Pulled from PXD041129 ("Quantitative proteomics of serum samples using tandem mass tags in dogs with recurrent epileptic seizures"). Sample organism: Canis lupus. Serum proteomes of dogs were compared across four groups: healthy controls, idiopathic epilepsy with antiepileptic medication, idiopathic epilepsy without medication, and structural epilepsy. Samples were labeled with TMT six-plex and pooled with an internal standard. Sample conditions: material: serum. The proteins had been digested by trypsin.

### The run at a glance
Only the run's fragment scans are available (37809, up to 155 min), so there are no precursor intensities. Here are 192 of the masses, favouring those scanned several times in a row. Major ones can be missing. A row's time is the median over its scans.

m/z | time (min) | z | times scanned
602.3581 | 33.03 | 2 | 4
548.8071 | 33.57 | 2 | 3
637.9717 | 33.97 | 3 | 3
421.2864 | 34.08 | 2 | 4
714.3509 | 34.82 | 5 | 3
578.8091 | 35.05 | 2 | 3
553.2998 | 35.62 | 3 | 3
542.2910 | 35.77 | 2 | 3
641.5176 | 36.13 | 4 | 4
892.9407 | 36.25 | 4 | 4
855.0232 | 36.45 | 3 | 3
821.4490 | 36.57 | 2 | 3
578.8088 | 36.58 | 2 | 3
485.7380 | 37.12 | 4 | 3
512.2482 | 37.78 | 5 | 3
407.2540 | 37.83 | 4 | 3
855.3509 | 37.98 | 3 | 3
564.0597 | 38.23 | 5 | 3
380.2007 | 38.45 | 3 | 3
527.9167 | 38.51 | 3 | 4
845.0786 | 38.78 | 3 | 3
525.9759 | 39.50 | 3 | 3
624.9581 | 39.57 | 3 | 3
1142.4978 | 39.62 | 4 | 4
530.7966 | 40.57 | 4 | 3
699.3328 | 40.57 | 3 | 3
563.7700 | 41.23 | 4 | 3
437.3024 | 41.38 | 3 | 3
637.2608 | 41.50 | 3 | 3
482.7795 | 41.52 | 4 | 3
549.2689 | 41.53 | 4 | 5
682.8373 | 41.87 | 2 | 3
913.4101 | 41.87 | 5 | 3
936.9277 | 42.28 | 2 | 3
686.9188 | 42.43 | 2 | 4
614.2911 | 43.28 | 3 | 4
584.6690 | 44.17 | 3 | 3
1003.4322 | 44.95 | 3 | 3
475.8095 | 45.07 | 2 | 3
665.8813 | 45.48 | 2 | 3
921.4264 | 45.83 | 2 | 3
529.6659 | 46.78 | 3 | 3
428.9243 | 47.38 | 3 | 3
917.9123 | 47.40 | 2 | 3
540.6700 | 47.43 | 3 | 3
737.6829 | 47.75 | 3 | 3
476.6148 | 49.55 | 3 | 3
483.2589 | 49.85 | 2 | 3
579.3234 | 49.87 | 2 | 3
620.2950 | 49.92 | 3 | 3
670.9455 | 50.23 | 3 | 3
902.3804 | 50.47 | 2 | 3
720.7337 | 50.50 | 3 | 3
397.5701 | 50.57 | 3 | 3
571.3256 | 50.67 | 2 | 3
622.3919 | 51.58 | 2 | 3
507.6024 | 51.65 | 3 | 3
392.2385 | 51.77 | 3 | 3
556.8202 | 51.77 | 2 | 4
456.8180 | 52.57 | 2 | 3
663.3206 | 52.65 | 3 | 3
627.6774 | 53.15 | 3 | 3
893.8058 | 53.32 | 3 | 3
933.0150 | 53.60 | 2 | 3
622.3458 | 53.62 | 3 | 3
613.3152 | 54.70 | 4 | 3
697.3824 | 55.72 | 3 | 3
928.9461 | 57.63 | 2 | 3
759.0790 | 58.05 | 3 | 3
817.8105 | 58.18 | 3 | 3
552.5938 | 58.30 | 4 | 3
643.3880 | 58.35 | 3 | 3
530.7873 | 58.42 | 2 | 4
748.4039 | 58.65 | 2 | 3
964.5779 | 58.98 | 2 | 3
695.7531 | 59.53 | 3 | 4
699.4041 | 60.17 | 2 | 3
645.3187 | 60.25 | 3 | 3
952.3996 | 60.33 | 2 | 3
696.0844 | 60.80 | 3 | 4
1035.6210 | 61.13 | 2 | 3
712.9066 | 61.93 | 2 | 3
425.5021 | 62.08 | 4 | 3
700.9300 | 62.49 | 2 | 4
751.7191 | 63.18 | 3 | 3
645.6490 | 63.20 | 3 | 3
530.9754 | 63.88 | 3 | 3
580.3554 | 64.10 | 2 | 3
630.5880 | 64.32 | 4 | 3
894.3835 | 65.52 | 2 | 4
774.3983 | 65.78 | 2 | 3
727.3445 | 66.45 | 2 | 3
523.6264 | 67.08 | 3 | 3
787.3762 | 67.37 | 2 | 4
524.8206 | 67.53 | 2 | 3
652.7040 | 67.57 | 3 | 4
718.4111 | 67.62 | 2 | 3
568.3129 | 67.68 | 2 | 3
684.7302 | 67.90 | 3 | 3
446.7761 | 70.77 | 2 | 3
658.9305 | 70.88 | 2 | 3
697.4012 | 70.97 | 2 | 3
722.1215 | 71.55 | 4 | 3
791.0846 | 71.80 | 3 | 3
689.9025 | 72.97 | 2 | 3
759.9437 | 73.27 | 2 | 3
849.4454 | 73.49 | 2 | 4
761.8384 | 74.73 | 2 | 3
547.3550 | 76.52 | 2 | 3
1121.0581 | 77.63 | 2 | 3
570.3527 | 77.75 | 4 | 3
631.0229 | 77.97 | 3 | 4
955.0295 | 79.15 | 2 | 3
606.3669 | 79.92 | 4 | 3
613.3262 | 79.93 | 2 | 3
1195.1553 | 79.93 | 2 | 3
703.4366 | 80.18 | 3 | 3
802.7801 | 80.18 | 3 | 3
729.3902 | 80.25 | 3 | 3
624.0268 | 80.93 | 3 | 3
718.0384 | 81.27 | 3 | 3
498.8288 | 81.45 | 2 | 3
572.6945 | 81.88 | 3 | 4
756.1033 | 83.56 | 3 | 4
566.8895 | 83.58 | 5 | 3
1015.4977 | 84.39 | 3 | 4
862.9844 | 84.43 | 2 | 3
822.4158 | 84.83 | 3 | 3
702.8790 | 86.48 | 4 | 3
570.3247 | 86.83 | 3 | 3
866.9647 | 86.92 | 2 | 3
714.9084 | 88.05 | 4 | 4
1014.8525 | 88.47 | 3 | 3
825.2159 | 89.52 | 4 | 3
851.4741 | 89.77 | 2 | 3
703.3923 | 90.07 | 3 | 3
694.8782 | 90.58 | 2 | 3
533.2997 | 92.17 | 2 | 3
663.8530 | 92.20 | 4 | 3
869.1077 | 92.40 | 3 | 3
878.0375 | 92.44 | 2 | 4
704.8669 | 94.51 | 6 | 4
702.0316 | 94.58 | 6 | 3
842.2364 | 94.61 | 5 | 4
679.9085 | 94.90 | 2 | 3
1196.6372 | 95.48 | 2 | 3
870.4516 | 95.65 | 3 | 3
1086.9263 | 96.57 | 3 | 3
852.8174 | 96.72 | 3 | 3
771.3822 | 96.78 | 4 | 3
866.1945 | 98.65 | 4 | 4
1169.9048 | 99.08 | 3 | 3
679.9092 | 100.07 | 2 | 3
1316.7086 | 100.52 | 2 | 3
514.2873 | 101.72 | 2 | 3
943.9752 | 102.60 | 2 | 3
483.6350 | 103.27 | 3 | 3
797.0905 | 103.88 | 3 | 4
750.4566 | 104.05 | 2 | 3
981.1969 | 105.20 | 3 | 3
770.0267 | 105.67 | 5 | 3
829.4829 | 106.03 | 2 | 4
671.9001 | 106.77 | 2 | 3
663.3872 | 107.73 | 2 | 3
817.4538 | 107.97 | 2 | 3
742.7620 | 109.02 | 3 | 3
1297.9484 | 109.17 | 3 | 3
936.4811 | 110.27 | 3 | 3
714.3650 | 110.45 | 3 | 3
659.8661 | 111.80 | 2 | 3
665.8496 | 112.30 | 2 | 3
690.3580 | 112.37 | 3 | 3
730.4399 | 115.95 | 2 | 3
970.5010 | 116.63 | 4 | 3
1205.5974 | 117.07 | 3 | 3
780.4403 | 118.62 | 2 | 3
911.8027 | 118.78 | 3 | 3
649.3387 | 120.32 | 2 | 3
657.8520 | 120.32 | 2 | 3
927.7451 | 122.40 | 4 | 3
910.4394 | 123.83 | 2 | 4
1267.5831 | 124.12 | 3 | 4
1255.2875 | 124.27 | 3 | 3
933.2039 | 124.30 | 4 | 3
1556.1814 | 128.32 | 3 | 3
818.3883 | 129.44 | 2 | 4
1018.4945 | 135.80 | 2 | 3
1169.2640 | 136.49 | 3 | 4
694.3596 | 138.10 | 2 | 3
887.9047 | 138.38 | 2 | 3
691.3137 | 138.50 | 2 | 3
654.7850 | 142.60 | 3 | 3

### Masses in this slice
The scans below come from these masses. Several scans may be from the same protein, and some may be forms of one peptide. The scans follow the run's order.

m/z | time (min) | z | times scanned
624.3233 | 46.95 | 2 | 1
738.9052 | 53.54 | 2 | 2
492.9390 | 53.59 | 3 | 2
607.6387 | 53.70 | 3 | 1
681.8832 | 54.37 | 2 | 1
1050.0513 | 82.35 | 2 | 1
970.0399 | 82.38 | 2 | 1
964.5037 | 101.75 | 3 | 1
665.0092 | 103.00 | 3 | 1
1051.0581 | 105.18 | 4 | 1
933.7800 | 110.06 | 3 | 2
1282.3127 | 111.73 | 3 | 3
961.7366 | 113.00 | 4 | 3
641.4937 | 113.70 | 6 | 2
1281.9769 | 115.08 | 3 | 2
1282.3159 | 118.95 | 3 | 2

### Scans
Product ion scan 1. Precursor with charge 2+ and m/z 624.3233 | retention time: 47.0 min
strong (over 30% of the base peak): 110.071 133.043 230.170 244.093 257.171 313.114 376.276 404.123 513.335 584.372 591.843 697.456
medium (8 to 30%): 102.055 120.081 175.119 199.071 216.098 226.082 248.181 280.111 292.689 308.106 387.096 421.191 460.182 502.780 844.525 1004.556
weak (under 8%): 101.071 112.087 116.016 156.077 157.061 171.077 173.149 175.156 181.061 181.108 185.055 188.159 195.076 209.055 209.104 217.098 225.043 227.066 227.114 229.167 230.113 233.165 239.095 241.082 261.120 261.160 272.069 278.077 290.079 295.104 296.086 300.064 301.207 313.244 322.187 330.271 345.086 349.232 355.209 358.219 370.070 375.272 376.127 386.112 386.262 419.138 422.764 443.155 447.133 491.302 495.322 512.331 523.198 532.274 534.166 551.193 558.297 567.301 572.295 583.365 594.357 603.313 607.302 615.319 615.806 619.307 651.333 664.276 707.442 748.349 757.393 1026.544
Assigned peaks: 376.276 -> y1, 513.335 -> y2, 584.372 -> y3, 697.456 -> y4, 349.232 -> y4^2, 844.525 -> y5, 422.764 -> y5^2, 1004.556 -> y6, 502.780 -> y6^2, 567.301 -> y7^2, 244.093 -> b2, 404.123 -> b3, 551.193 -> b4, 664.276 -> b5, 495.322 -> y2-H2O, 558.297 -> y7-H2O^2, 226.082 -> b2-H2O, 227.066 -> b2-NH3, 386.112 -> b3-H2O, 387.096 -> b3-NH3, 534.166 -> b4-NH3, 216.098 -> a2, 376.127 -> a3, 523.198 -> a4, 615.319 -> parent-H2O^2, 615.806 -> parent-NH3^2, 181.108 -> int(AH-CO), 209.104 -> int(AH), 233.165 -> int(FL-CO), 261.160 -> int(FL), 272.069 -> int(EC[Carbamidomethyl]-H2O), 280.111 -> int(C[Carbamidomethyl]F-CO), 290.079 -> int(EC[Carbamidomethyl]), 308.106 -> int(C[Carbamidomethyl]F), 322.187 -> int(LAH), 421.191 -> int(C[Carbamidomethyl]FL), 102.055 -> immonium E, 110.071 -> immonium H, 120.081 -> immonium F, 133.043 -> immonium C(cam), 230.170 -> tag ion
Candidates:
1) NEC[Carbamidomethyl]FLAHK[TMT6plex] (prob. 99%)
Protein: Albumin (ALB, P49822)

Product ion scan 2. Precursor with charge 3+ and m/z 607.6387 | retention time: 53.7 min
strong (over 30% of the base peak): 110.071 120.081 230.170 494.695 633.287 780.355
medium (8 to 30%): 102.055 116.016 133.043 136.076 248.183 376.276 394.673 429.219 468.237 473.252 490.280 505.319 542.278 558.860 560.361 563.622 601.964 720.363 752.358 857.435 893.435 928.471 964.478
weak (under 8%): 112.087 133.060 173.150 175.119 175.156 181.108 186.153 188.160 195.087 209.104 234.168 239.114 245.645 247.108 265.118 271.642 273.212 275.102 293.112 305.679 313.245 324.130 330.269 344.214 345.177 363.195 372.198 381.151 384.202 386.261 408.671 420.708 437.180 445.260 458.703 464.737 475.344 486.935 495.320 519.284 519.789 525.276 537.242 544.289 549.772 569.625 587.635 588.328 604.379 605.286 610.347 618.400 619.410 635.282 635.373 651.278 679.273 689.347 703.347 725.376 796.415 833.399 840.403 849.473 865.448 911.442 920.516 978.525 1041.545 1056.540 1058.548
Assigned peaks: 133.060 -> y1, 720.363 -> y4, 857.435 -> y5, 429.219 -> y5^2, 928.471 -> y6, 464.737 -> y6^2, 1041.545 -> y7, 344.214 -> b1, 473.252 -> b2, 633.287 -> b3, 780.355 -> b4, 893.435 -> b5, 964.478 -> b6, 703.347 -> y4-NH3, 840.403 -> y5-NH3, 420.708 -> y5-NH3^2, 911.442 -> y6-NH3, 445.260 -> a2, 605.286 -> a3, 752.358 -> a4, 865.448 -> a5, 601.964 -> parent-NH3^3, 181.108 -> int(AH-CO), 209.104 -> int(AH), 610.347 -> int(HK[TMT6plex]D), 725.376 -> int(HK[TMT6plex]DD), 102.055 -> immonium E, 110.071 -> immonium H, 120.081 -> immonium F, 133.043 -> immonium C(cam), 230.170 -> tag ion
Candidates:
1) [TMT6plex]-NEC[Carbamidomethyl]FLAHK[TMT6plex]DDN (prob. 98%)
Protein: Albumin (ALB, P49822)

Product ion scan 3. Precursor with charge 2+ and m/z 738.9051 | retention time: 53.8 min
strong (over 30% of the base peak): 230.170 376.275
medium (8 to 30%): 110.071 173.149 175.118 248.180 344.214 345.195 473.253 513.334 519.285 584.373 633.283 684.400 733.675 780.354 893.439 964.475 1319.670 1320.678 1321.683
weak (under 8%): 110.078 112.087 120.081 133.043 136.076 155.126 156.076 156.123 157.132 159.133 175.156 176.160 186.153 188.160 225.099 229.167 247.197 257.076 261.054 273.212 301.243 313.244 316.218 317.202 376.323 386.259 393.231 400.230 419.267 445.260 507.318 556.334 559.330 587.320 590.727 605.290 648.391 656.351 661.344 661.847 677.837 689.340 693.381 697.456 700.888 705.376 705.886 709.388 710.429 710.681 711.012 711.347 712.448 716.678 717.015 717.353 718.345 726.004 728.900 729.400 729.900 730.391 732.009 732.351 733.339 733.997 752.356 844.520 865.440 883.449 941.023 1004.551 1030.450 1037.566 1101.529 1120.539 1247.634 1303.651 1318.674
Against scan 1, the neutral mass is about 229.16 Da heavier. The peaks in common include scan 1's y1, y2, y3, y4, y5 and y6. Shifted by that mass: that scan's b2 to 473.253, b3 to 633.283, b4 to 780.354, b5 to 893.439.
Assigned peaks: 376.275 -> y1, 513.334 -> y2, 584.373 -> y3, 697.456 -> y4, 844.520 -> y5, 1004.551 -> y6, 344.214 -> b1, 473.253 -> b2, 633.283 -> b3, 780.354 -> b4, 893.439 -> b5, 964.475 -> b6, 1101.529 -> b7, 316.218 -> a1, 445.260 -> a2, 605.290 -> a3, 752.356 -> a4, 865.440 -> a5, 729.900 -> parent-H2O^2, 730.391 -> parent-NH3^2, 110.071 -> immonium H, 120.081 -> immonium F, 133.043 -> immonium C(cam), 230.170 -> tag ion
Candidates:
1) [TMT6plex]-NEC[Carbamidomethyl]FLAHK[TMT6plex] (prob. 99%)
Protein: Albumin (ALB, P49822)

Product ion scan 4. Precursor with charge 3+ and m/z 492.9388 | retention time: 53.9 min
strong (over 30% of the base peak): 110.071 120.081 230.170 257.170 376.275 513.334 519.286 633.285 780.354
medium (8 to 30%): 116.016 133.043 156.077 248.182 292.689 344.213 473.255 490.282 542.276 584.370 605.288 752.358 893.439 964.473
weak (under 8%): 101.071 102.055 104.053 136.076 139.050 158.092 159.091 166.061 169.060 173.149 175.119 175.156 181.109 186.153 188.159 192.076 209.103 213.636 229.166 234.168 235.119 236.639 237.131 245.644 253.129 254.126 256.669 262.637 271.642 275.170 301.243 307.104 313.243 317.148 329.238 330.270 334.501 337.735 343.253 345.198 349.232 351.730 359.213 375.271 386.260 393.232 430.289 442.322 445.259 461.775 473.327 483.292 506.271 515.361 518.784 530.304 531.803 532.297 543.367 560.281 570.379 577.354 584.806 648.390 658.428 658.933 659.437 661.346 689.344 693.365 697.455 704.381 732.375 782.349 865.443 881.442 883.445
The same neutral mass as scan 3, in a different charge state and at about the same time. The peaks in common include scan 3's b3, b4, b5, b6, y1, y2, y3 and y4.
Assigned peaks: 376.275 -> y1, 513.334 -> y2, 257.170 -> y2^2, 584.370 -> y3, 292.689 -> y3^2, 697.455 -> y4, 349.232 -> y4^2, 344.213 -> b1, 473.255 -> b2, 633.285 -> b3, 780.354 -> b4, 893.439 -> b5, 964.473 -> b6, 445.259 -> a2, 605.288 -> a3, 752.358 -> a4, 865.443 -> a5, 181.109 -> int(AH-CO), 209.103 -> int(AH), 102.055 -> immonium E, 110.071 -> immonium H, 120.081 -> immonium F, 133.043 -> immonium C(cam), 230.170 -> tag ion
Candidates:
1) [TMT6plex]-NEC[Carbamidomethyl]FLAHK[TMT6plex] (prob. 99%)
Protein: Albumin (ALB, P49822)

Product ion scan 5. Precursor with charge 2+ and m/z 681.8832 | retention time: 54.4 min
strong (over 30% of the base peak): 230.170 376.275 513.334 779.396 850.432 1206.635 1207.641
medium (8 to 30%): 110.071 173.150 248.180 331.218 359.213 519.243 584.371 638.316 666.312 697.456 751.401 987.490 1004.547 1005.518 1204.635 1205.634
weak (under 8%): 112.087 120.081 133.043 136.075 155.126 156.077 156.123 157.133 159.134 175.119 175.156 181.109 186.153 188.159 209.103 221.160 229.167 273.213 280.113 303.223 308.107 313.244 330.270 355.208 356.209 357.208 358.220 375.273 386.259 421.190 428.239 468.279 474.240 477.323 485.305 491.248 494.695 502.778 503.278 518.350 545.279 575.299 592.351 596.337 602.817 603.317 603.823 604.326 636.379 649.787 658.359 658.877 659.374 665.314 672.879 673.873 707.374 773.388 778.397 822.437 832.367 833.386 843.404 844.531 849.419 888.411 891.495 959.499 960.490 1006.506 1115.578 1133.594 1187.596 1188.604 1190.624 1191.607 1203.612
Against scan 4, this peptide measures about 114.04 Da lighter. Recurring here: that scan's y1, y2, y3 and y4. Shifted by that mass: that scan's b2 to 359.213 (b1 here), b3 to 519.243 (b2 here), b4 to 666.312 (b3 here), b5 to 779.396 (b4 here), b6 to 850.432 (b5 here).
Assigned peaks: 376.275 -> y1, 513.334 -> y2, 584.371 -> y3, 697.456 -> y4, 844.531 -> y5, 1004.547 -> y6, 502.778 -> y6^2, 359.213 -> b1, 519.243 -> b2, 666.312 -> b3, 779.396 -> b4, 850.432 -> b5, 987.490 -> b6, 331.218 -> a1, 491.248 -> a2, 638.316 -> a3, 751.401 -> a4, 822.437 -> a5, 959.499 -> a6, 672.879 -> parent-H2O^2, 181.109 -> int(AH-CO), 209.103 -> int(AH), 280.113 -> int(C[Carbamidomethyl]F-CO), 308.107 -> int(C[Carbamidomethyl]F), 421.190 -> int(C[Carbamidomethyl]FL), 110.071 -> immonium H, 120.081 -> immonium F, 133.043 -> immonium C(cam), 230.170 -> tag ion, 503.278 -> y6^2+i
Candidates:
1) [TMT6plex]-EC[Carbamidomethyl]FLAHK[TMT6plex] (prob. 98%)
Protein: Albumin (ALB, P49822)

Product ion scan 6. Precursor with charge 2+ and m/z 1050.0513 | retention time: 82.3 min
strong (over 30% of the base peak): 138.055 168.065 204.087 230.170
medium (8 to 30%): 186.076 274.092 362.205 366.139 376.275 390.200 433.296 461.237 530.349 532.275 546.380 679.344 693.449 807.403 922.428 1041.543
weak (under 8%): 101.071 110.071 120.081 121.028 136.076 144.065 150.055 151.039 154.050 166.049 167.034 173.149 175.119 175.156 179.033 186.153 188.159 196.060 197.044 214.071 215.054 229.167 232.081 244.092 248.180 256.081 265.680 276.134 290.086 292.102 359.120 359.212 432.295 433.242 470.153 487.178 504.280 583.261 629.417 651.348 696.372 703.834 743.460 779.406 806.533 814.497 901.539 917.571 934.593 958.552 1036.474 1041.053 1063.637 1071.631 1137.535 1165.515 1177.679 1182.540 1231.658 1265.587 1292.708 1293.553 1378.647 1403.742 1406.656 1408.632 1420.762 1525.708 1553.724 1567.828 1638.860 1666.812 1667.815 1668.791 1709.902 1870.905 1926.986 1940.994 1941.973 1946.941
Assigned peaks: 376.275 -> y1, 433.296 -> y2, 546.380 -> y3, 693.449 -> y4, 806.533 -> y5, 934.593 -> y6, 1063.637 -> y7, 1177.679 -> y8, 1292.708 -> y9, 1420.762 -> y10, 1567.828 -> y11, 1638.860 -> y12, 1709.902 -> y13, 390.200 -> b1, 461.237 -> b2, 532.275 -> b3, 679.344 -> b4, 807.403 -> b5, 922.428 -> b6, 1036.474 -> b7, 1165.515 -> b8, 1406.656 -> b10, 1553.724 -> b11, 1666.812 -> b12, 917.571 -> y6-NH3, 1403.742 -> y10-NH3, 362.205 -> a1, 433.242 -> a2, 504.280 -> a3, 651.348 -> a4, 779.406 -> a5, 1041.053 -> parent-H2O^2, 1041.543 -> parent-NH3^2, 359.120 -> int(DNE), 487.178 -> int(QDNE), 101.071 -> immonium Q, 120.081 -> immonium F, 230.170 -> tag ion, 1667.815 -> b12+i
Candidates:
1) [TMT6plex]-C[Carbamidomethyl]AAFQDNEQLFLGK[TMT6plex] (prob. 99%)
Protein: Albumin (ALB, P49822)

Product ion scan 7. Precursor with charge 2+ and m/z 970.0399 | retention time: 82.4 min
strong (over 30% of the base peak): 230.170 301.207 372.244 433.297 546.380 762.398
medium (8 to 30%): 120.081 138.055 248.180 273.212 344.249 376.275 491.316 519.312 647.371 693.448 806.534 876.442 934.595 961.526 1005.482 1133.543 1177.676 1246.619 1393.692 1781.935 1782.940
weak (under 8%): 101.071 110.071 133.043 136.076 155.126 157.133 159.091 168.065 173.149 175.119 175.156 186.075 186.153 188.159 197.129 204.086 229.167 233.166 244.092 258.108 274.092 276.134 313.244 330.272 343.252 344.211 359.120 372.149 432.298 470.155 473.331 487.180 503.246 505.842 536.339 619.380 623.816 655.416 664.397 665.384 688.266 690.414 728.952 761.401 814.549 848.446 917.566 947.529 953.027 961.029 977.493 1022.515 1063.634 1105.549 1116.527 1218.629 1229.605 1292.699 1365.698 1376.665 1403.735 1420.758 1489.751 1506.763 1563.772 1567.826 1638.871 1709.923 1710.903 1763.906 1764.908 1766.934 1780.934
Relative to scan 6, the neutral mass is about 160.02 Da lighter. The peaks in common include scan 6's y5, y6, y7, y8, y9, y10, y11 and y12. Moved by the same mass: scan 6's b2 to 301.207 (b1 here), b3 to 372.244 (b2 here), b4 to 519.312 (b3 here), b5 to 647.371 (b4 here), b6 to 762.398 (b5 here).
Assigned peaks: 376.275 -> y1, 433.297 -> y2, 546.380 -> y3, 693.448 -> y4, 806.534 -> y5, 934.595 -> y6, 1063.634 -> y7, 1177.676 -> y8, 1292.699 -> y9, 1420.758 -> y10, 1567.826 -> y11, 1638.871 -> y12, 301.207 -> b1, 372.244 -> b2, 519.312 -> b3, 647.371 -> b4, 762.398 -> b5, 876.442 -> b6, 1005.482 -> b7, 1133.543 -> b8, 1246.619 -> b9, 1393.692 -> b10, 1506.763 -> b11, 917.566 -> y6-NH3, 1403.735 -> y10-NH3, 1229.605 -> b9-NH3, 1376.665 -> b10-NH3, 1489.751 -> b11-NH3, 273.212 -> a1, 344.249 -> a2, 491.316 -> a3, 619.380 -> a4, 848.446 -> a6, 977.493 -> a7, 1105.549 -> a8, 1218.629 -> a9, 1365.698 -> a10, 961.029 -> parent-H2O^2, 961.526 -> parent-NH3^2, 244.092 -> int(QD), 258.108 -> int(EQ), 276.134 -> int(FQ), 359.120 -> int(DNE), 372.149 -> int(NEQ), 487.180 -> int(QDNE), 101.071 -> immonium Q, 120.081 -> immonium F, 230.170 -> tag ion
Candidates:
1) [TMT6plex]-AAFQDNEQLFLGK[TMT6plex] (prob. 99%)
Protein: Albumin (ALB, P49822)

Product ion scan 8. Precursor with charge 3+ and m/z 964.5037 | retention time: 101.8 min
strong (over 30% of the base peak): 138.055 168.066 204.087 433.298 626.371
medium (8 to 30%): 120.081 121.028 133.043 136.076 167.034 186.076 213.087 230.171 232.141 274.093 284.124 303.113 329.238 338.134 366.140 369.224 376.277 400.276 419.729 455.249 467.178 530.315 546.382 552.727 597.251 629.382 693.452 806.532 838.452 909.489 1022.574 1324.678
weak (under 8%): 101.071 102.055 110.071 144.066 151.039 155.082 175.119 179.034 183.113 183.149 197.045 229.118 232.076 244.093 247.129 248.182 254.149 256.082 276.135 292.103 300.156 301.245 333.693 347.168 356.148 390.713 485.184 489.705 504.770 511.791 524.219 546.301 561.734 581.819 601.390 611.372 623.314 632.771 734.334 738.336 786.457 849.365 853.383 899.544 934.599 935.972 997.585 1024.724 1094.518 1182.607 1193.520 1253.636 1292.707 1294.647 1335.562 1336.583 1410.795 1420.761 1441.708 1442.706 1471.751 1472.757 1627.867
Relative to scan 6, this peptide measures about 792.40 Da heavier. The peaks in common include scan 6's y1, y2, y3, y4, y5, y6, y9 and y10. Shifted by that mass: that scan's b1 to 1182.607 (b9 here), b2 to 1253.636 (b10 here), b3 to 1324.678 (b11 here), b4 to 1471.751 (b12 here).
Assigned peaks: 376.277 -> y1, 433.298 -> y2, 546.382 -> y3, 693.452 -> y4, 806.532 -> y5, 934.599 -> y6, 1292.707 -> y9, 1420.761 -> y10, 329.238 -> b1, 400.276 -> b2, 626.371 -> b4, 838.452 -> b6, 909.489 -> b7, 1022.574 -> b8, 1182.607 -> b9, 1253.636 -> b10, 1324.678 -> b11, 1471.751 -> b12, 301.245 -> a1, 284.124 -> int(PDA), 300.156 -> int(DAL), 303.113 -> int(C[Carbamidomethyl]AA), 101.071 -> immonium Q, 102.055 -> immonium E, 120.081 -> immonium F, 133.043 -> immonium C(cam), 230.171 -> tag ion, 1472.757 -> b12+i
Candidates:
1) [TMT6plex]-VAPEPDALC[Carbamidomethyl]AAFQDNEQLFLGK[TMT6plex] (prob. 99%)
Protein: Albumin (ALB, P49822)

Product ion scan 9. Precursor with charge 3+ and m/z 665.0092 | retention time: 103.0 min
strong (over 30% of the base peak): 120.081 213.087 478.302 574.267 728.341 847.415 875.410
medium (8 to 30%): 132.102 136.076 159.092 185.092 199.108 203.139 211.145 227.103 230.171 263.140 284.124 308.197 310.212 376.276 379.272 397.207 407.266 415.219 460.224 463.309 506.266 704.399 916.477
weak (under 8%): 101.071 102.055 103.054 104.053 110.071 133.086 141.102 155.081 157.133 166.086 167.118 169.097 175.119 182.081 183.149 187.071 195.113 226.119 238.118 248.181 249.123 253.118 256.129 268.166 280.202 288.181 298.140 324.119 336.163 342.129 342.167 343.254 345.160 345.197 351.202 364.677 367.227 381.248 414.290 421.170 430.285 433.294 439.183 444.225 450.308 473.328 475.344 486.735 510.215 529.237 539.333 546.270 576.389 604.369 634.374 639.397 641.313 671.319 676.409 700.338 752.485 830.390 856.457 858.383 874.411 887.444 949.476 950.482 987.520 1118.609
Assigned peaks: 132.102 -> y1, 203.139 -> y2, 415.219 -> y4, 641.313 -> y6, 1118.609 -> y11, 345.197 -> b1, 460.224 -> b2, 574.267 -> b3, 671.319 -> b4, 728.341 -> b5, 875.410 -> b6, 397.207 -> y4-H2O, 858.383 -> b6-NH3, 546.270 -> a3, 847.415 -> a6, 268.166 -> int(VAP), 284.124 -> int(PDA), 298.140 -> int(APE), 308.197 -> int(PPL), 310.212 -> int(PLV), 324.119 -> int(EPD-H2O), 342.129 -> int(EPD), 381.248 -> int(PLVA), 407.266 -> int(PPLV), 439.183 -> int(PEPD), 478.302 -> int(PPLVA), 102.055 -> immonium E, 120.081 -> immonium F, 230.171 -> tag ion
Candidates:
1) [TMT6plex]-DDNPGFPPLVAPEPDAL (prob. 99%)
Protein: Albumin (ALB, P49822)

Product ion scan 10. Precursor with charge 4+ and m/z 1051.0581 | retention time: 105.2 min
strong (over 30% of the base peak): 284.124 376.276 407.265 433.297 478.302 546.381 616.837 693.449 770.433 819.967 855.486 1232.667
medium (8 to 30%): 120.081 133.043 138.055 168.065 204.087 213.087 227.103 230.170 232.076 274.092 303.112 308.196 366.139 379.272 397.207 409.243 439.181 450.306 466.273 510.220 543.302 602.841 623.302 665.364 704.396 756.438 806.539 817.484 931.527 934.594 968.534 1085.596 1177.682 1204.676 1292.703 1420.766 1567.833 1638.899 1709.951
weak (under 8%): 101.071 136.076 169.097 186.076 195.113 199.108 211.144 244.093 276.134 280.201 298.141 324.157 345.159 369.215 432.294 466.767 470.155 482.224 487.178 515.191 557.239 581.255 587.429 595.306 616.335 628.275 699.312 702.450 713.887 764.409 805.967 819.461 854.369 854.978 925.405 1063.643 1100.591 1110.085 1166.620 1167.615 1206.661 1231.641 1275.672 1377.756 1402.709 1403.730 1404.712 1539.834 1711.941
Relative to scan 8, this peptide measures about 1309.71 Da heavier. Recurring here: that scan's y1, y2, y3, y4, y5, y6, y9 and y10.
Assigned peaks: 376.276 -> y1, 433.297 -> y2, 546.381 -> y3, 693.449 -> y4, 806.539 -> y5, 934.594 -> y6, 1063.643 -> y7, 1177.682 -> y8, 1292.703 -> y9, 1420.766 -> y10, 1567.833 -> y11, 587.429 -> b1, 702.450 -> b2, 817.484 -> b3, 409.243 -> b3^2, 931.527 -> b4, 466.273 -> b4^2, 1085.596 -> b6, 543.302 -> b6^2, 1232.667 -> b7, 616.837 -> b7^2, 665.364 -> b8^2, 713.887 -> b9^2, 1539.834 -> b10, 770.433 -> b10^2, 819.967 -> b11^2, 1709.951 -> b12, 855.486 -> b12^2, 968.534 -> b14^2, 1110.085 -> b17^2, 1166.620 -> b18^2, 1275.672 -> y9-NH3, 1403.730 -> y10-NH3, 1204.676 -> a7, 169.097 -> int(AP), 195.113 -> int(PP), 199.108 -> int(PE-CO), 211.144 -> int(PL), 213.087 -> int(PD), 227.103 -> int(PE), 232.076 -> int(C[Carbamidomethyl]A), 244.093 -> int(QD), 276.134 -> int(FQ), 284.124 -> int(PDA), 298.141 -> int(APE), 303.112 -> int(C[Carbamidomethyl]AA), 308.196 -> int(PPL), 324.157 -> int(PEP), 345.159 -> int(ALC[Carbamidomethyl]), 397.207 -> int(VAPE), 407.265 -> int(PPLV), 439.181 -> int(PEPD), 478.302 -> int(PPLVA), 487.178 -> int(QDNE), 510.220 -> int(PEPDA), 557.239 -> int(PDALC[Carbamidomethyl]), 623.302 -> int(PEPDAL), 628.275 -> int(PDALC[Carbamidomethyl]A), 101.071 -> immonium Q, 120.081 -> immonium F, 133.043 -> immonium C(cam), 230.170 -> tag ion
Candidates:
1) [TMT6plex]-K[TMT6plex]DDNPGFPPLVAPEPDALC[Carbamidomethyl]AAFQDNEQLFLGK[TMT6plex] (prob. 99%)
Protein: Albumin (ALB, P49822)

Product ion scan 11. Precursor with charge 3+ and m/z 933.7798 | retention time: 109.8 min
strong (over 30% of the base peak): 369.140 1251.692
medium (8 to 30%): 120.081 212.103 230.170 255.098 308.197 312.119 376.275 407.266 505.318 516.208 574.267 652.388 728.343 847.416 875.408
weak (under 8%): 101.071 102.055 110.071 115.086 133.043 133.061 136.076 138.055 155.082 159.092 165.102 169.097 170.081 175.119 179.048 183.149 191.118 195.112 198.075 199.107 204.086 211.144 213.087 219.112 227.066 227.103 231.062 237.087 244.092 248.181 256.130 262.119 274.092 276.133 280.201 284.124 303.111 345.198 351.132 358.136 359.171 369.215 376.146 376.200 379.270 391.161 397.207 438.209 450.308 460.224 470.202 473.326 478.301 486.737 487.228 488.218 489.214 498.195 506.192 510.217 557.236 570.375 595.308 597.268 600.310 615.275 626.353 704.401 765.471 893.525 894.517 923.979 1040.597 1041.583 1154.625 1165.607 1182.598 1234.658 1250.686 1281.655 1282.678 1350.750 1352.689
Compared with scan 9, this peptide measures about 806.31 Da heavier. Recurring here: scan 9's b1, b2, b3, b5 and b6.
Assigned peaks: 133.061 -> y1, 376.146 -> y3, 345.198 -> b1, 460.224 -> b2, 574.267 -> b3, 728.343 -> b5, 875.408 -> b6, 1182.598 -> b9, 1281.655 -> b10, 231.062 -> y2-NH3, 358.136 -> y3-H2O, 506.192 -> y4-NH3, 557.236 -> b3-NH3, 847.416 -> a6, 101.071 -> immonium Q, 102.055 -> immonium E, 120.081 -> immonium F, 133.043 -> immonium C(cam), 230.170 -> tag ion
Candidates:
1) [TMT6plex]-DDNPGFPPLVAPEPDALC[Carbamidomethyl]AAFQDN (prob. 90%)
Protein: Albumin (ALB, P49822)

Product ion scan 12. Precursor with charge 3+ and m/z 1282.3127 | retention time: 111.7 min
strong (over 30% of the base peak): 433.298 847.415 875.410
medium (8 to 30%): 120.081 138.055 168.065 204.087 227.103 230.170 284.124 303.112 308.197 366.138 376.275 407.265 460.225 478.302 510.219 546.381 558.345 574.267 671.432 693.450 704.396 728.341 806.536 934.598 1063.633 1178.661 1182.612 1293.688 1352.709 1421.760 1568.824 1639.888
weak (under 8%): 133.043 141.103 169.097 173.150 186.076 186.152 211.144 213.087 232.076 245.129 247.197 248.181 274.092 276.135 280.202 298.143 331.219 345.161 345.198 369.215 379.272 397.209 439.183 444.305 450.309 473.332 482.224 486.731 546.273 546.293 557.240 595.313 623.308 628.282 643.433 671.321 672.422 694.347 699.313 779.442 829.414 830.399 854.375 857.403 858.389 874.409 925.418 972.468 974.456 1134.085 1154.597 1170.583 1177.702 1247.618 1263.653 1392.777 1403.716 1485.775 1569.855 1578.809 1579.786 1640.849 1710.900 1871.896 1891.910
Compared with scan 10, this peptide measures about 356.29 Da lighter. The peaks in common include that scan's y1, y2, y3, y4, y5, y6 and y7.
Assigned peaks: 376.275 -> y1, 433.298 -> y2, 546.381 -> y3, 693.450 -> y4, 806.536 -> y5, 934.598 -> y6, 1063.633 -> y7, 1178.661 -> y8, 1293.688 -> y9, 1421.760 -> y10, 1568.824 -> y11, 1710.900 -> y13, 1134.085 -> y18^2, 1485.775 -> y25^2, 345.198 -> b1, 460.225 -> b2, 574.267 -> b3, 671.321 -> b4, 728.341 -> b5, 875.410 -> b6, 972.468 -> b7, 1182.612 -> b9, 1352.709 -> b11, 1578.809 -> b13, 1403.716 -> y10-H2O, 557.240 -> b3-NH3, 857.403 -> b6-H2O, 858.389 -> b6-NH3, 1263.653 -> b10-H2O, 546.273 -> a3, 847.415 -> a6, 141.103 -> int(AP-CO), 169.097 -> int(AP), 211.144 -> int(PL), 213.087 -> int(PD), 227.103 -> int(PE), 232.076 -> int(C[Carbamidomethyl]A), 245.129 -> int(FP), 276.135 -> int(FQ), 284.124 -> int(PDA), 298.143 -> int(APE), 303.112 -> int(C[Carbamidomethyl]AA), 308.197 -> int(PPL), 345.161 -> int(ALC[Carbamidomethyl]), 397.209 -> int(VAPE), 407.265 -> int(PPLV), 439.183 -> int(PEPD), 478.302 -> int(PPLVA), 510.219 -> int(PEPDA), 623.308 -> int(PEPDAL), 628.282 -> int(PDALC[Carbamidomethyl]A), 120.081 -> immonium F, 133.043 -> immonium C(cam), 230.170 -> tag ion
Candidates:
1) [TMT6plex]-DDNPGFPPLVAPEPDALC[Carbamidomethyl]AAFQDN[Deamidated]EQLFLGK[TMT6plex] (prob. 99%)
Protein: Albumin (ALB, P49822)

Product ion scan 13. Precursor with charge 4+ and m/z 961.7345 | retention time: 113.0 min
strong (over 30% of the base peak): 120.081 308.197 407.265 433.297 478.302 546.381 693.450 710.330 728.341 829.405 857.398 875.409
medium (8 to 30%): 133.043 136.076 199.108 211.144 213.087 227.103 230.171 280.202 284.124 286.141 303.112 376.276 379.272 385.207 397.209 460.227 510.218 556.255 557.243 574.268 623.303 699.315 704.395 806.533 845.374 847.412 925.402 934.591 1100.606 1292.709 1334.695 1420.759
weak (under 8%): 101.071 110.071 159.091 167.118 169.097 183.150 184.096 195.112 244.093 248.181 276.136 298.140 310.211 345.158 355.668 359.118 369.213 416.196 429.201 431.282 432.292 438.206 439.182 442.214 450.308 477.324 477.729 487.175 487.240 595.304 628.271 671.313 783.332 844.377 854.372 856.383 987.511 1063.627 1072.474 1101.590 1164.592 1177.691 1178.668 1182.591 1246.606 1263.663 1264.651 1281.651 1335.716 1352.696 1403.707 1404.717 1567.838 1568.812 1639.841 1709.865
Compared with scan 12, the neutral mass is about 1.01 Da lighter. Shared peaks include scan 12's b11, y1, y2, y3, y4, y5, y6 and y7. Moved by the same mass: that scan's y9 to 1292.709, y10 to 1420.759, y11 to 1567.838.
Assigned peaks: 376.276 -> y1, 433.297 -> y2, 546.381 -> y3, 693.450 -> y4, 806.533 -> y5, 934.591 -> y6, 1063.627 -> y7, 1177.691 -> y8, 1292.709 -> y9, 1420.759 -> y10, 1567.838 -> y11, 1246.606 -> y20^2, 460.227 -> b2, 574.268 -> b3, 671.313 -> b4, 728.341 -> b5, 875.409 -> b6, 1182.591 -> b9, 1281.651 -> b10, 1352.696 -> b11, 442.214 -> b2-H2O, 556.255 -> b3-H2O, 557.243 -> b3-NH3, 710.330 -> b5-H2O, 857.398 -> b6-H2O, 1164.592 -> b9-H2O, 1263.663 -> b10-H2O, 1264.651 -> b10-NH3, 1334.695 -> b11-H2O, 847.412 -> a6, 167.118 -> int(PP-CO), 169.097 -> int(AP), 183.150 -> int(PL-CO), 195.112 -> int(PP), 199.108 -> int(PE-CO), 211.144 -> int(PL), 213.087 -> int(PD), 227.103 -> int(PE), 244.093 -> int(QD), 276.136 -> int(FQ), 284.124 -> int(PDA), 298.140 -> int(APE), 303.112 -> int(C[Carbamidomethyl]AA), 308.197 -> int(PPL), 310.211 -> int(PLV), 345.158 -> int(ALC[Carbamidomethyl]), 359.118 -> int(DNE), 397.209 -> int(VAPE), 407.265 -> int(PPLV), 416.196 -> int(NPGF), 439.182 -> int(PEPD), 478.302 -> int(PPLVA), 487.175 -> int(QDNE), 510.218 -> int(PEPDA), 623.303 -> int(PEPDAL), 628.271 -> int(PDALC[Carbamidomethyl]A), 101.071 -> immonium Q, 120.081 -> immonium F, 133.043 -> immonium C(cam), 230.171 -> tag ion
Candidates:
1) [TMT6plex]-DDNPGFPPLVAPEPDALC[Carbamidomethyl]AAFQDNEQLFLGK[TMT6plex] (prob. 99%)
Protein: Albumin (ALB, P49822)

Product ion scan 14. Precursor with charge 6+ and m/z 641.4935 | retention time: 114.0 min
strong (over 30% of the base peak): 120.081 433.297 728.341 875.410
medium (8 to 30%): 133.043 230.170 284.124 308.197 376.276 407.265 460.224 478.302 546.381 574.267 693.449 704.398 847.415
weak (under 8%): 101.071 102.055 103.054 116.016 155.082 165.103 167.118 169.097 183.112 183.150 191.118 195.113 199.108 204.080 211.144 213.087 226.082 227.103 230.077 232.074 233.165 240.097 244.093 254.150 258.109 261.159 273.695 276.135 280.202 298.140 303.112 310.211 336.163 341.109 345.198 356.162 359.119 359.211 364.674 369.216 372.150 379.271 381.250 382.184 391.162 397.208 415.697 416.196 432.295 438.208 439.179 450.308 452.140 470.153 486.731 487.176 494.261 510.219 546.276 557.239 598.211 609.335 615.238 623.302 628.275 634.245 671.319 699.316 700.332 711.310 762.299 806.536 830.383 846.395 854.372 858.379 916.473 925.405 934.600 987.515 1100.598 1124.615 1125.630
Same neutral mass as scan 13, at another charge. Shared peaks include that scan's b5, b6, y1, y2, y3, y4, y5 and y6.
Assigned peaks: 376.276 -> y1, 433.297 -> y2, 546.381 -> y3, 273.695 -> y3^2, 693.449 -> y4, 806.536 -> y5, 934.600 -> y6, 345.198 -> b1, 460.224 -> b2, 574.267 -> b3, 671.319 -> b4, 728.341 -> b5, 875.410 -> b6, 557.239 -> b3-NH3, 711.310 -> b5-NH3, 858.379 -> b6-NH3, 546.276 -> a3, 847.415 -> a6, 155.082 -> int(PG), 167.118 -> int(PP-CO), 169.097 -> int(AP), 183.150 -> int(PL-CO), 195.113 -> int(PP), 199.108 -> int(PE-CO), 204.080 -> int(C[Carbamidomethyl]A-CO), 211.144 -> int(PL), 213.087 -> int(PD), 227.103 -> int(PE), 230.077 -> int(DN), 232.074 -> int(C[Carbamidomethyl]A), 233.165 -> int(LF-CO), 240.097 -> int(EQ-H2O), 244.093 -> int(QD), 258.109 -> int(EQ), 261.159 -> int(LF), 276.135 -> int(FQ), 284.124 -> int(PDA), 298.140 -> int(APE), 303.112 -> int(C[Carbamidomethyl]AA), 308.197 -> int(PPL), 310.211 -> int(PLV), 341.109 -> int(DNE-H2O), 359.119 -> int(DNE), 372.150 -> int(NEQ), 381.250 -> int(PLVA), 391.162 -> int(FQD), 397.208 -> int(VAPE), 407.265 -> int(PPLV), 416.196 -> int(ALC[Carbamidomethyl]A), 439.179 -> int(PEPD), 478.302 -> int(PPLVA), 487.176 -> int(QDNE), 510.219 -> int(PEPDA), 609.335 -> int(PGFPPL), 623.302 -> int(PEPDAL), 628.275 -> int(PDALC[Carbamidomethyl]A), 101.071 -> immonium Q, 102.055 -> immonium E, 120.081 -> immonium F, 133.043 -> immonium C(cam), 230.170 -> tag ion
Candidates:
1) [TMT6plex]-DDNPGFPPLVAPEPDALC[Carbamidomethyl]AAFQDNEQLFLGK[TMT6plex] (prob. 90%)
Protein: Albumin (ALB, P49822)

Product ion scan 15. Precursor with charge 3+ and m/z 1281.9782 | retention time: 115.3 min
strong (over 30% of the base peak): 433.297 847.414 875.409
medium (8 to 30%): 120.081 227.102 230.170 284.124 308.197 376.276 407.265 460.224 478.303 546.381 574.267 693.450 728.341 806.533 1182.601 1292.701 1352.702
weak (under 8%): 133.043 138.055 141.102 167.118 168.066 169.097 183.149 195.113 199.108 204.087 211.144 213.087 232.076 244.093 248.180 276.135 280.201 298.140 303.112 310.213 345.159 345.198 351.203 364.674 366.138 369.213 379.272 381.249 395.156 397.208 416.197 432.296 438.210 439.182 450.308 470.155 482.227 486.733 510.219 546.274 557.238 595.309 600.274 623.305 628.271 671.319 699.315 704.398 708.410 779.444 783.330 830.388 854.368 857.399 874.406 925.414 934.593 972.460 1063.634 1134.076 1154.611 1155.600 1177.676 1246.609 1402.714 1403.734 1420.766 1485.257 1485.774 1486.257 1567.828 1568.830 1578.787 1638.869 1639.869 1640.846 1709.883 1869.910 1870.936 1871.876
The same neutral mass as scan 13, in a different charge state, but 2 min later. The peaks in common include that scan's y5, y6, y7, y8, y9, y10, y11 and y20^2.
Assigned peaks: 376.276 -> y1, 433.297 -> y2, 546.381 -> y3, 693.450 -> y4, 806.533 -> y5, 934.593 -> y6, 1063.634 -> y7, 1177.676 -> y8, 1292.701 -> y9, 1420.766 -> y10, 1567.828 -> y11, 1638.869 -> y12, 1246.609 -> y20^2, 1485.257 -> y25^2, 345.198 -> b1, 460.224 -> b2, 574.267 -> b3, 671.319 -> b4, 728.341 -> b5, 875.409 -> b6, 972.460 -> b7, 1182.601 -> b9, 1352.702 -> b11, 1578.787 -> b13, 1403.734 -> y10-NH3, 557.238 -> b3-NH3, 857.399 -> b6-H2O, 546.274 -> a3, 847.414 -> a6, 1154.611 -> a9, 141.102 -> int(AP-CO), 167.118 -> int(PP-CO), 169.097 -> int(AP), 183.149 -> int(PL-CO), 195.113 -> int(PP), 199.108 -> int(PE-CO), 211.144 -> int(PL), 213.087 -> int(PD), 227.102 -> int(PE), 232.076 -> int(C[Carbamidomethyl]A), 244.093 -> int(QD), 276.135 -> int(FQ), 284.124 -> int(PDA), 298.140 -> int(APE), 303.112 -> int(C[Carbamidomethyl]AA), 308.197 -> int(PPL), 310.213 -> int(PLV), 345.159 -> int(ALC[Carbamidomethyl]), 381.249 -> int(PLVA), 397.208 -> int(VAPE), 407.265 -> int(PPLV), 416.197 -> int(ALC[Carbamidomethyl]A), 439.182 -> int(PEPD), 478.303 -> int(PPLVA), 510.219 -> int(PEPDA), 623.305 -> int(PEPDAL), 628.271 -> int(PDALC[Carbamidomethyl]A), 120.081 -> immonium F, 133.043 -> immonium C(cam), 230.170 -> tag ion, 1568.830 -> y11+i, 1639.869 -> y12+i
Candidates:
1) [TMT6plex]-DDNPGFPPLVAPEPDALC[Carbamidomethyl]AAFQDNEQLFLGK[TMT6plex] (prob. 99%)
Protein: Albumin (ALB, P49822)

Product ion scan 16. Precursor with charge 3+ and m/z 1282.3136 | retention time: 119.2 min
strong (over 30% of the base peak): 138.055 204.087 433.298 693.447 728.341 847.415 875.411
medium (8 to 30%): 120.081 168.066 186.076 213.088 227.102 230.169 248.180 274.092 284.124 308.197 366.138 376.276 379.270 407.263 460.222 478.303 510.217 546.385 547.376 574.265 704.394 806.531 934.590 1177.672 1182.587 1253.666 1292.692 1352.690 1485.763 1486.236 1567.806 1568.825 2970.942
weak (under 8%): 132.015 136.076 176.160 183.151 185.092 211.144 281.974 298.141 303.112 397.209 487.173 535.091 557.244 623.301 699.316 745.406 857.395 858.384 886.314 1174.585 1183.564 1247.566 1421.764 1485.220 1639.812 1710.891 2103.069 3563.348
The same precursor as scan 12, but 7 min later. A modification may sit on another residue here, which would move the fragments between the two sites. Shared peaks include that scan's y3, y4, y5, y6, y10, y11, y13 and y25^2.
Assigned peaks: 376.276 -> y1, 433.298 -> y2, 546.385 -> y3, 693.447 -> y4, 806.531 -> y5, 934.590 -> y6, 1177.672 -> y8, 1292.692 -> y9, 1421.764 -> y10, 1568.825 -> y11, 1710.891 -> y13, 1485.763 -> y25^2, 460.222 -> b2, 574.265 -> b3, 728.341 -> b5, 875.411 -> b6, 1182.587 -> b9, 1352.690 -> b11, 557.244 -> b3-NH3, 857.395 -> b6-H2O, 858.384 -> b6-NH3, 847.415 -> a6, 183.151 -> int(PL-CO), 185.092 -> int(PD-CO), 211.144 -> int(PL), 213.088 -> int(PD), 227.102 -> int(PE), 284.124 -> int(PDA), 298.141 -> int(APE), 303.112 -> int(C[Carbamidomethyl]AA), 308.197 -> int(PPL), 397.209 -> int(VAPE), 407.263 -> int(PPLV), 478.303 -> int(PPLVA), 510.217 -> int(PEPDA), 623.301 -> int(PEPDAL), 120.081 -> immonium F, 230.169 -> tag ion
Candidates:
1) [TMT6plex]-DDNPGFPPLVAPEPDALC[Carbamidomethyl]AAFQ[Deamidated]DNEQLFLGK[TMT6plex] (prob. 90%)
2) [TMT6plex]-DDNPGFPPLVAPEPDALC[Carbamidomethyl]AAFQDNEQLFLGK[TMT6plex] picked at isotope +1 (prob. 5%)
Either deamidation, or the instrument picked a heavier isotope.
Protein: Albumin (ALB, P49822)

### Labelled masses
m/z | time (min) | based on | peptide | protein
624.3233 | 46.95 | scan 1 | NEC[Carbamidomethyl]FLAHK[TMT6plex] | ALB
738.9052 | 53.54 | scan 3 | [TMT6plex]-NEC[Carbamidomethyl]FLAHK[TMT6plex] | ALB
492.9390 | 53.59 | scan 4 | [TMT6plex]-NEC[Carbamidomethyl]FLAHK[TMT6plex] | ALB
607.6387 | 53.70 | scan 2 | [TMT6plex]-NEC[Carbamidomethyl]FLAHK[TMT6plex]DDN | ALB
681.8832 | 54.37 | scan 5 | [TMT6plex]-EC[Carbamidomethyl]FLAHK[TMT6plex] | ALB
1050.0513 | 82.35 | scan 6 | [TMT6plex]-C[Carbamidomethyl]AAFQDNEQLFLGK[TMT6plex] | ALB
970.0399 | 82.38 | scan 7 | [TMT6plex]-AAFQDNEQLFLGK[TMT6plex] | ALB
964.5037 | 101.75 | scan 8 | [TMT6plex]-VAPEPDALC[Carbamidomethyl]AAFQDNEQLFLGK[TMT6plex] | ALB
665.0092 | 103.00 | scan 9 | [TMT6plex]-DDNPGFPPLVAPEPDAL | ALB
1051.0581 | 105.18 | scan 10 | [TMT6plex]-K[TMT6plex]DDNPGFPPLVAPEPDALC[Carbamidomethyl]AAFQDNEQLFLGK[TMT6plex] | ALB
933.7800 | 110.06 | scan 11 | [TMT6plex]-DDNPGFPPLVAPEPDALC[Carbamidomethyl]AAFQDN | ALB
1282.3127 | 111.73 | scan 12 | [TMT6plex]-DDNPGFPPLVAPEPDALC[Carbamidomethyl]AAFQDN[Deamidated]EQLFLGK[TMT6plex] | ALB
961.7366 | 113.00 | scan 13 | [TMT6plex]-DDNPGFPPLVAPEPDALC[Carbamidomethyl]AAFQDNEQLFLGK[TMT6plex] | ALB
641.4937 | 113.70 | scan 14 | [TMT6plex]-DDNPGFPPLVAPEPDALC[Carbamidomethyl]AAFQDNEQLFLGK[TMT6plex] | ALB
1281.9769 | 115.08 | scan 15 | [TMT6plex]-DDNPGFPPLVAPEPDALC[Carbamidomethyl]AAFQDNEQLFLGK[TMT6plex] | ALB
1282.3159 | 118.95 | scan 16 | [TMT6plex]-DDNPGFPPLVAPEPDALC[Carbamidomethyl]AAFQ[Deamidated]DNEQLFLGK[TMT6plex] | ALB

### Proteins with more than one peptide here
- Scans 1, 2, 3, 4, 5, 6, 7, 8, 9, 10, 11, 12, 13, 14, 15 and 16: 10 peptides of Albumin (ALB, P49822). These scans cover residues 123-161 of its 608 residues.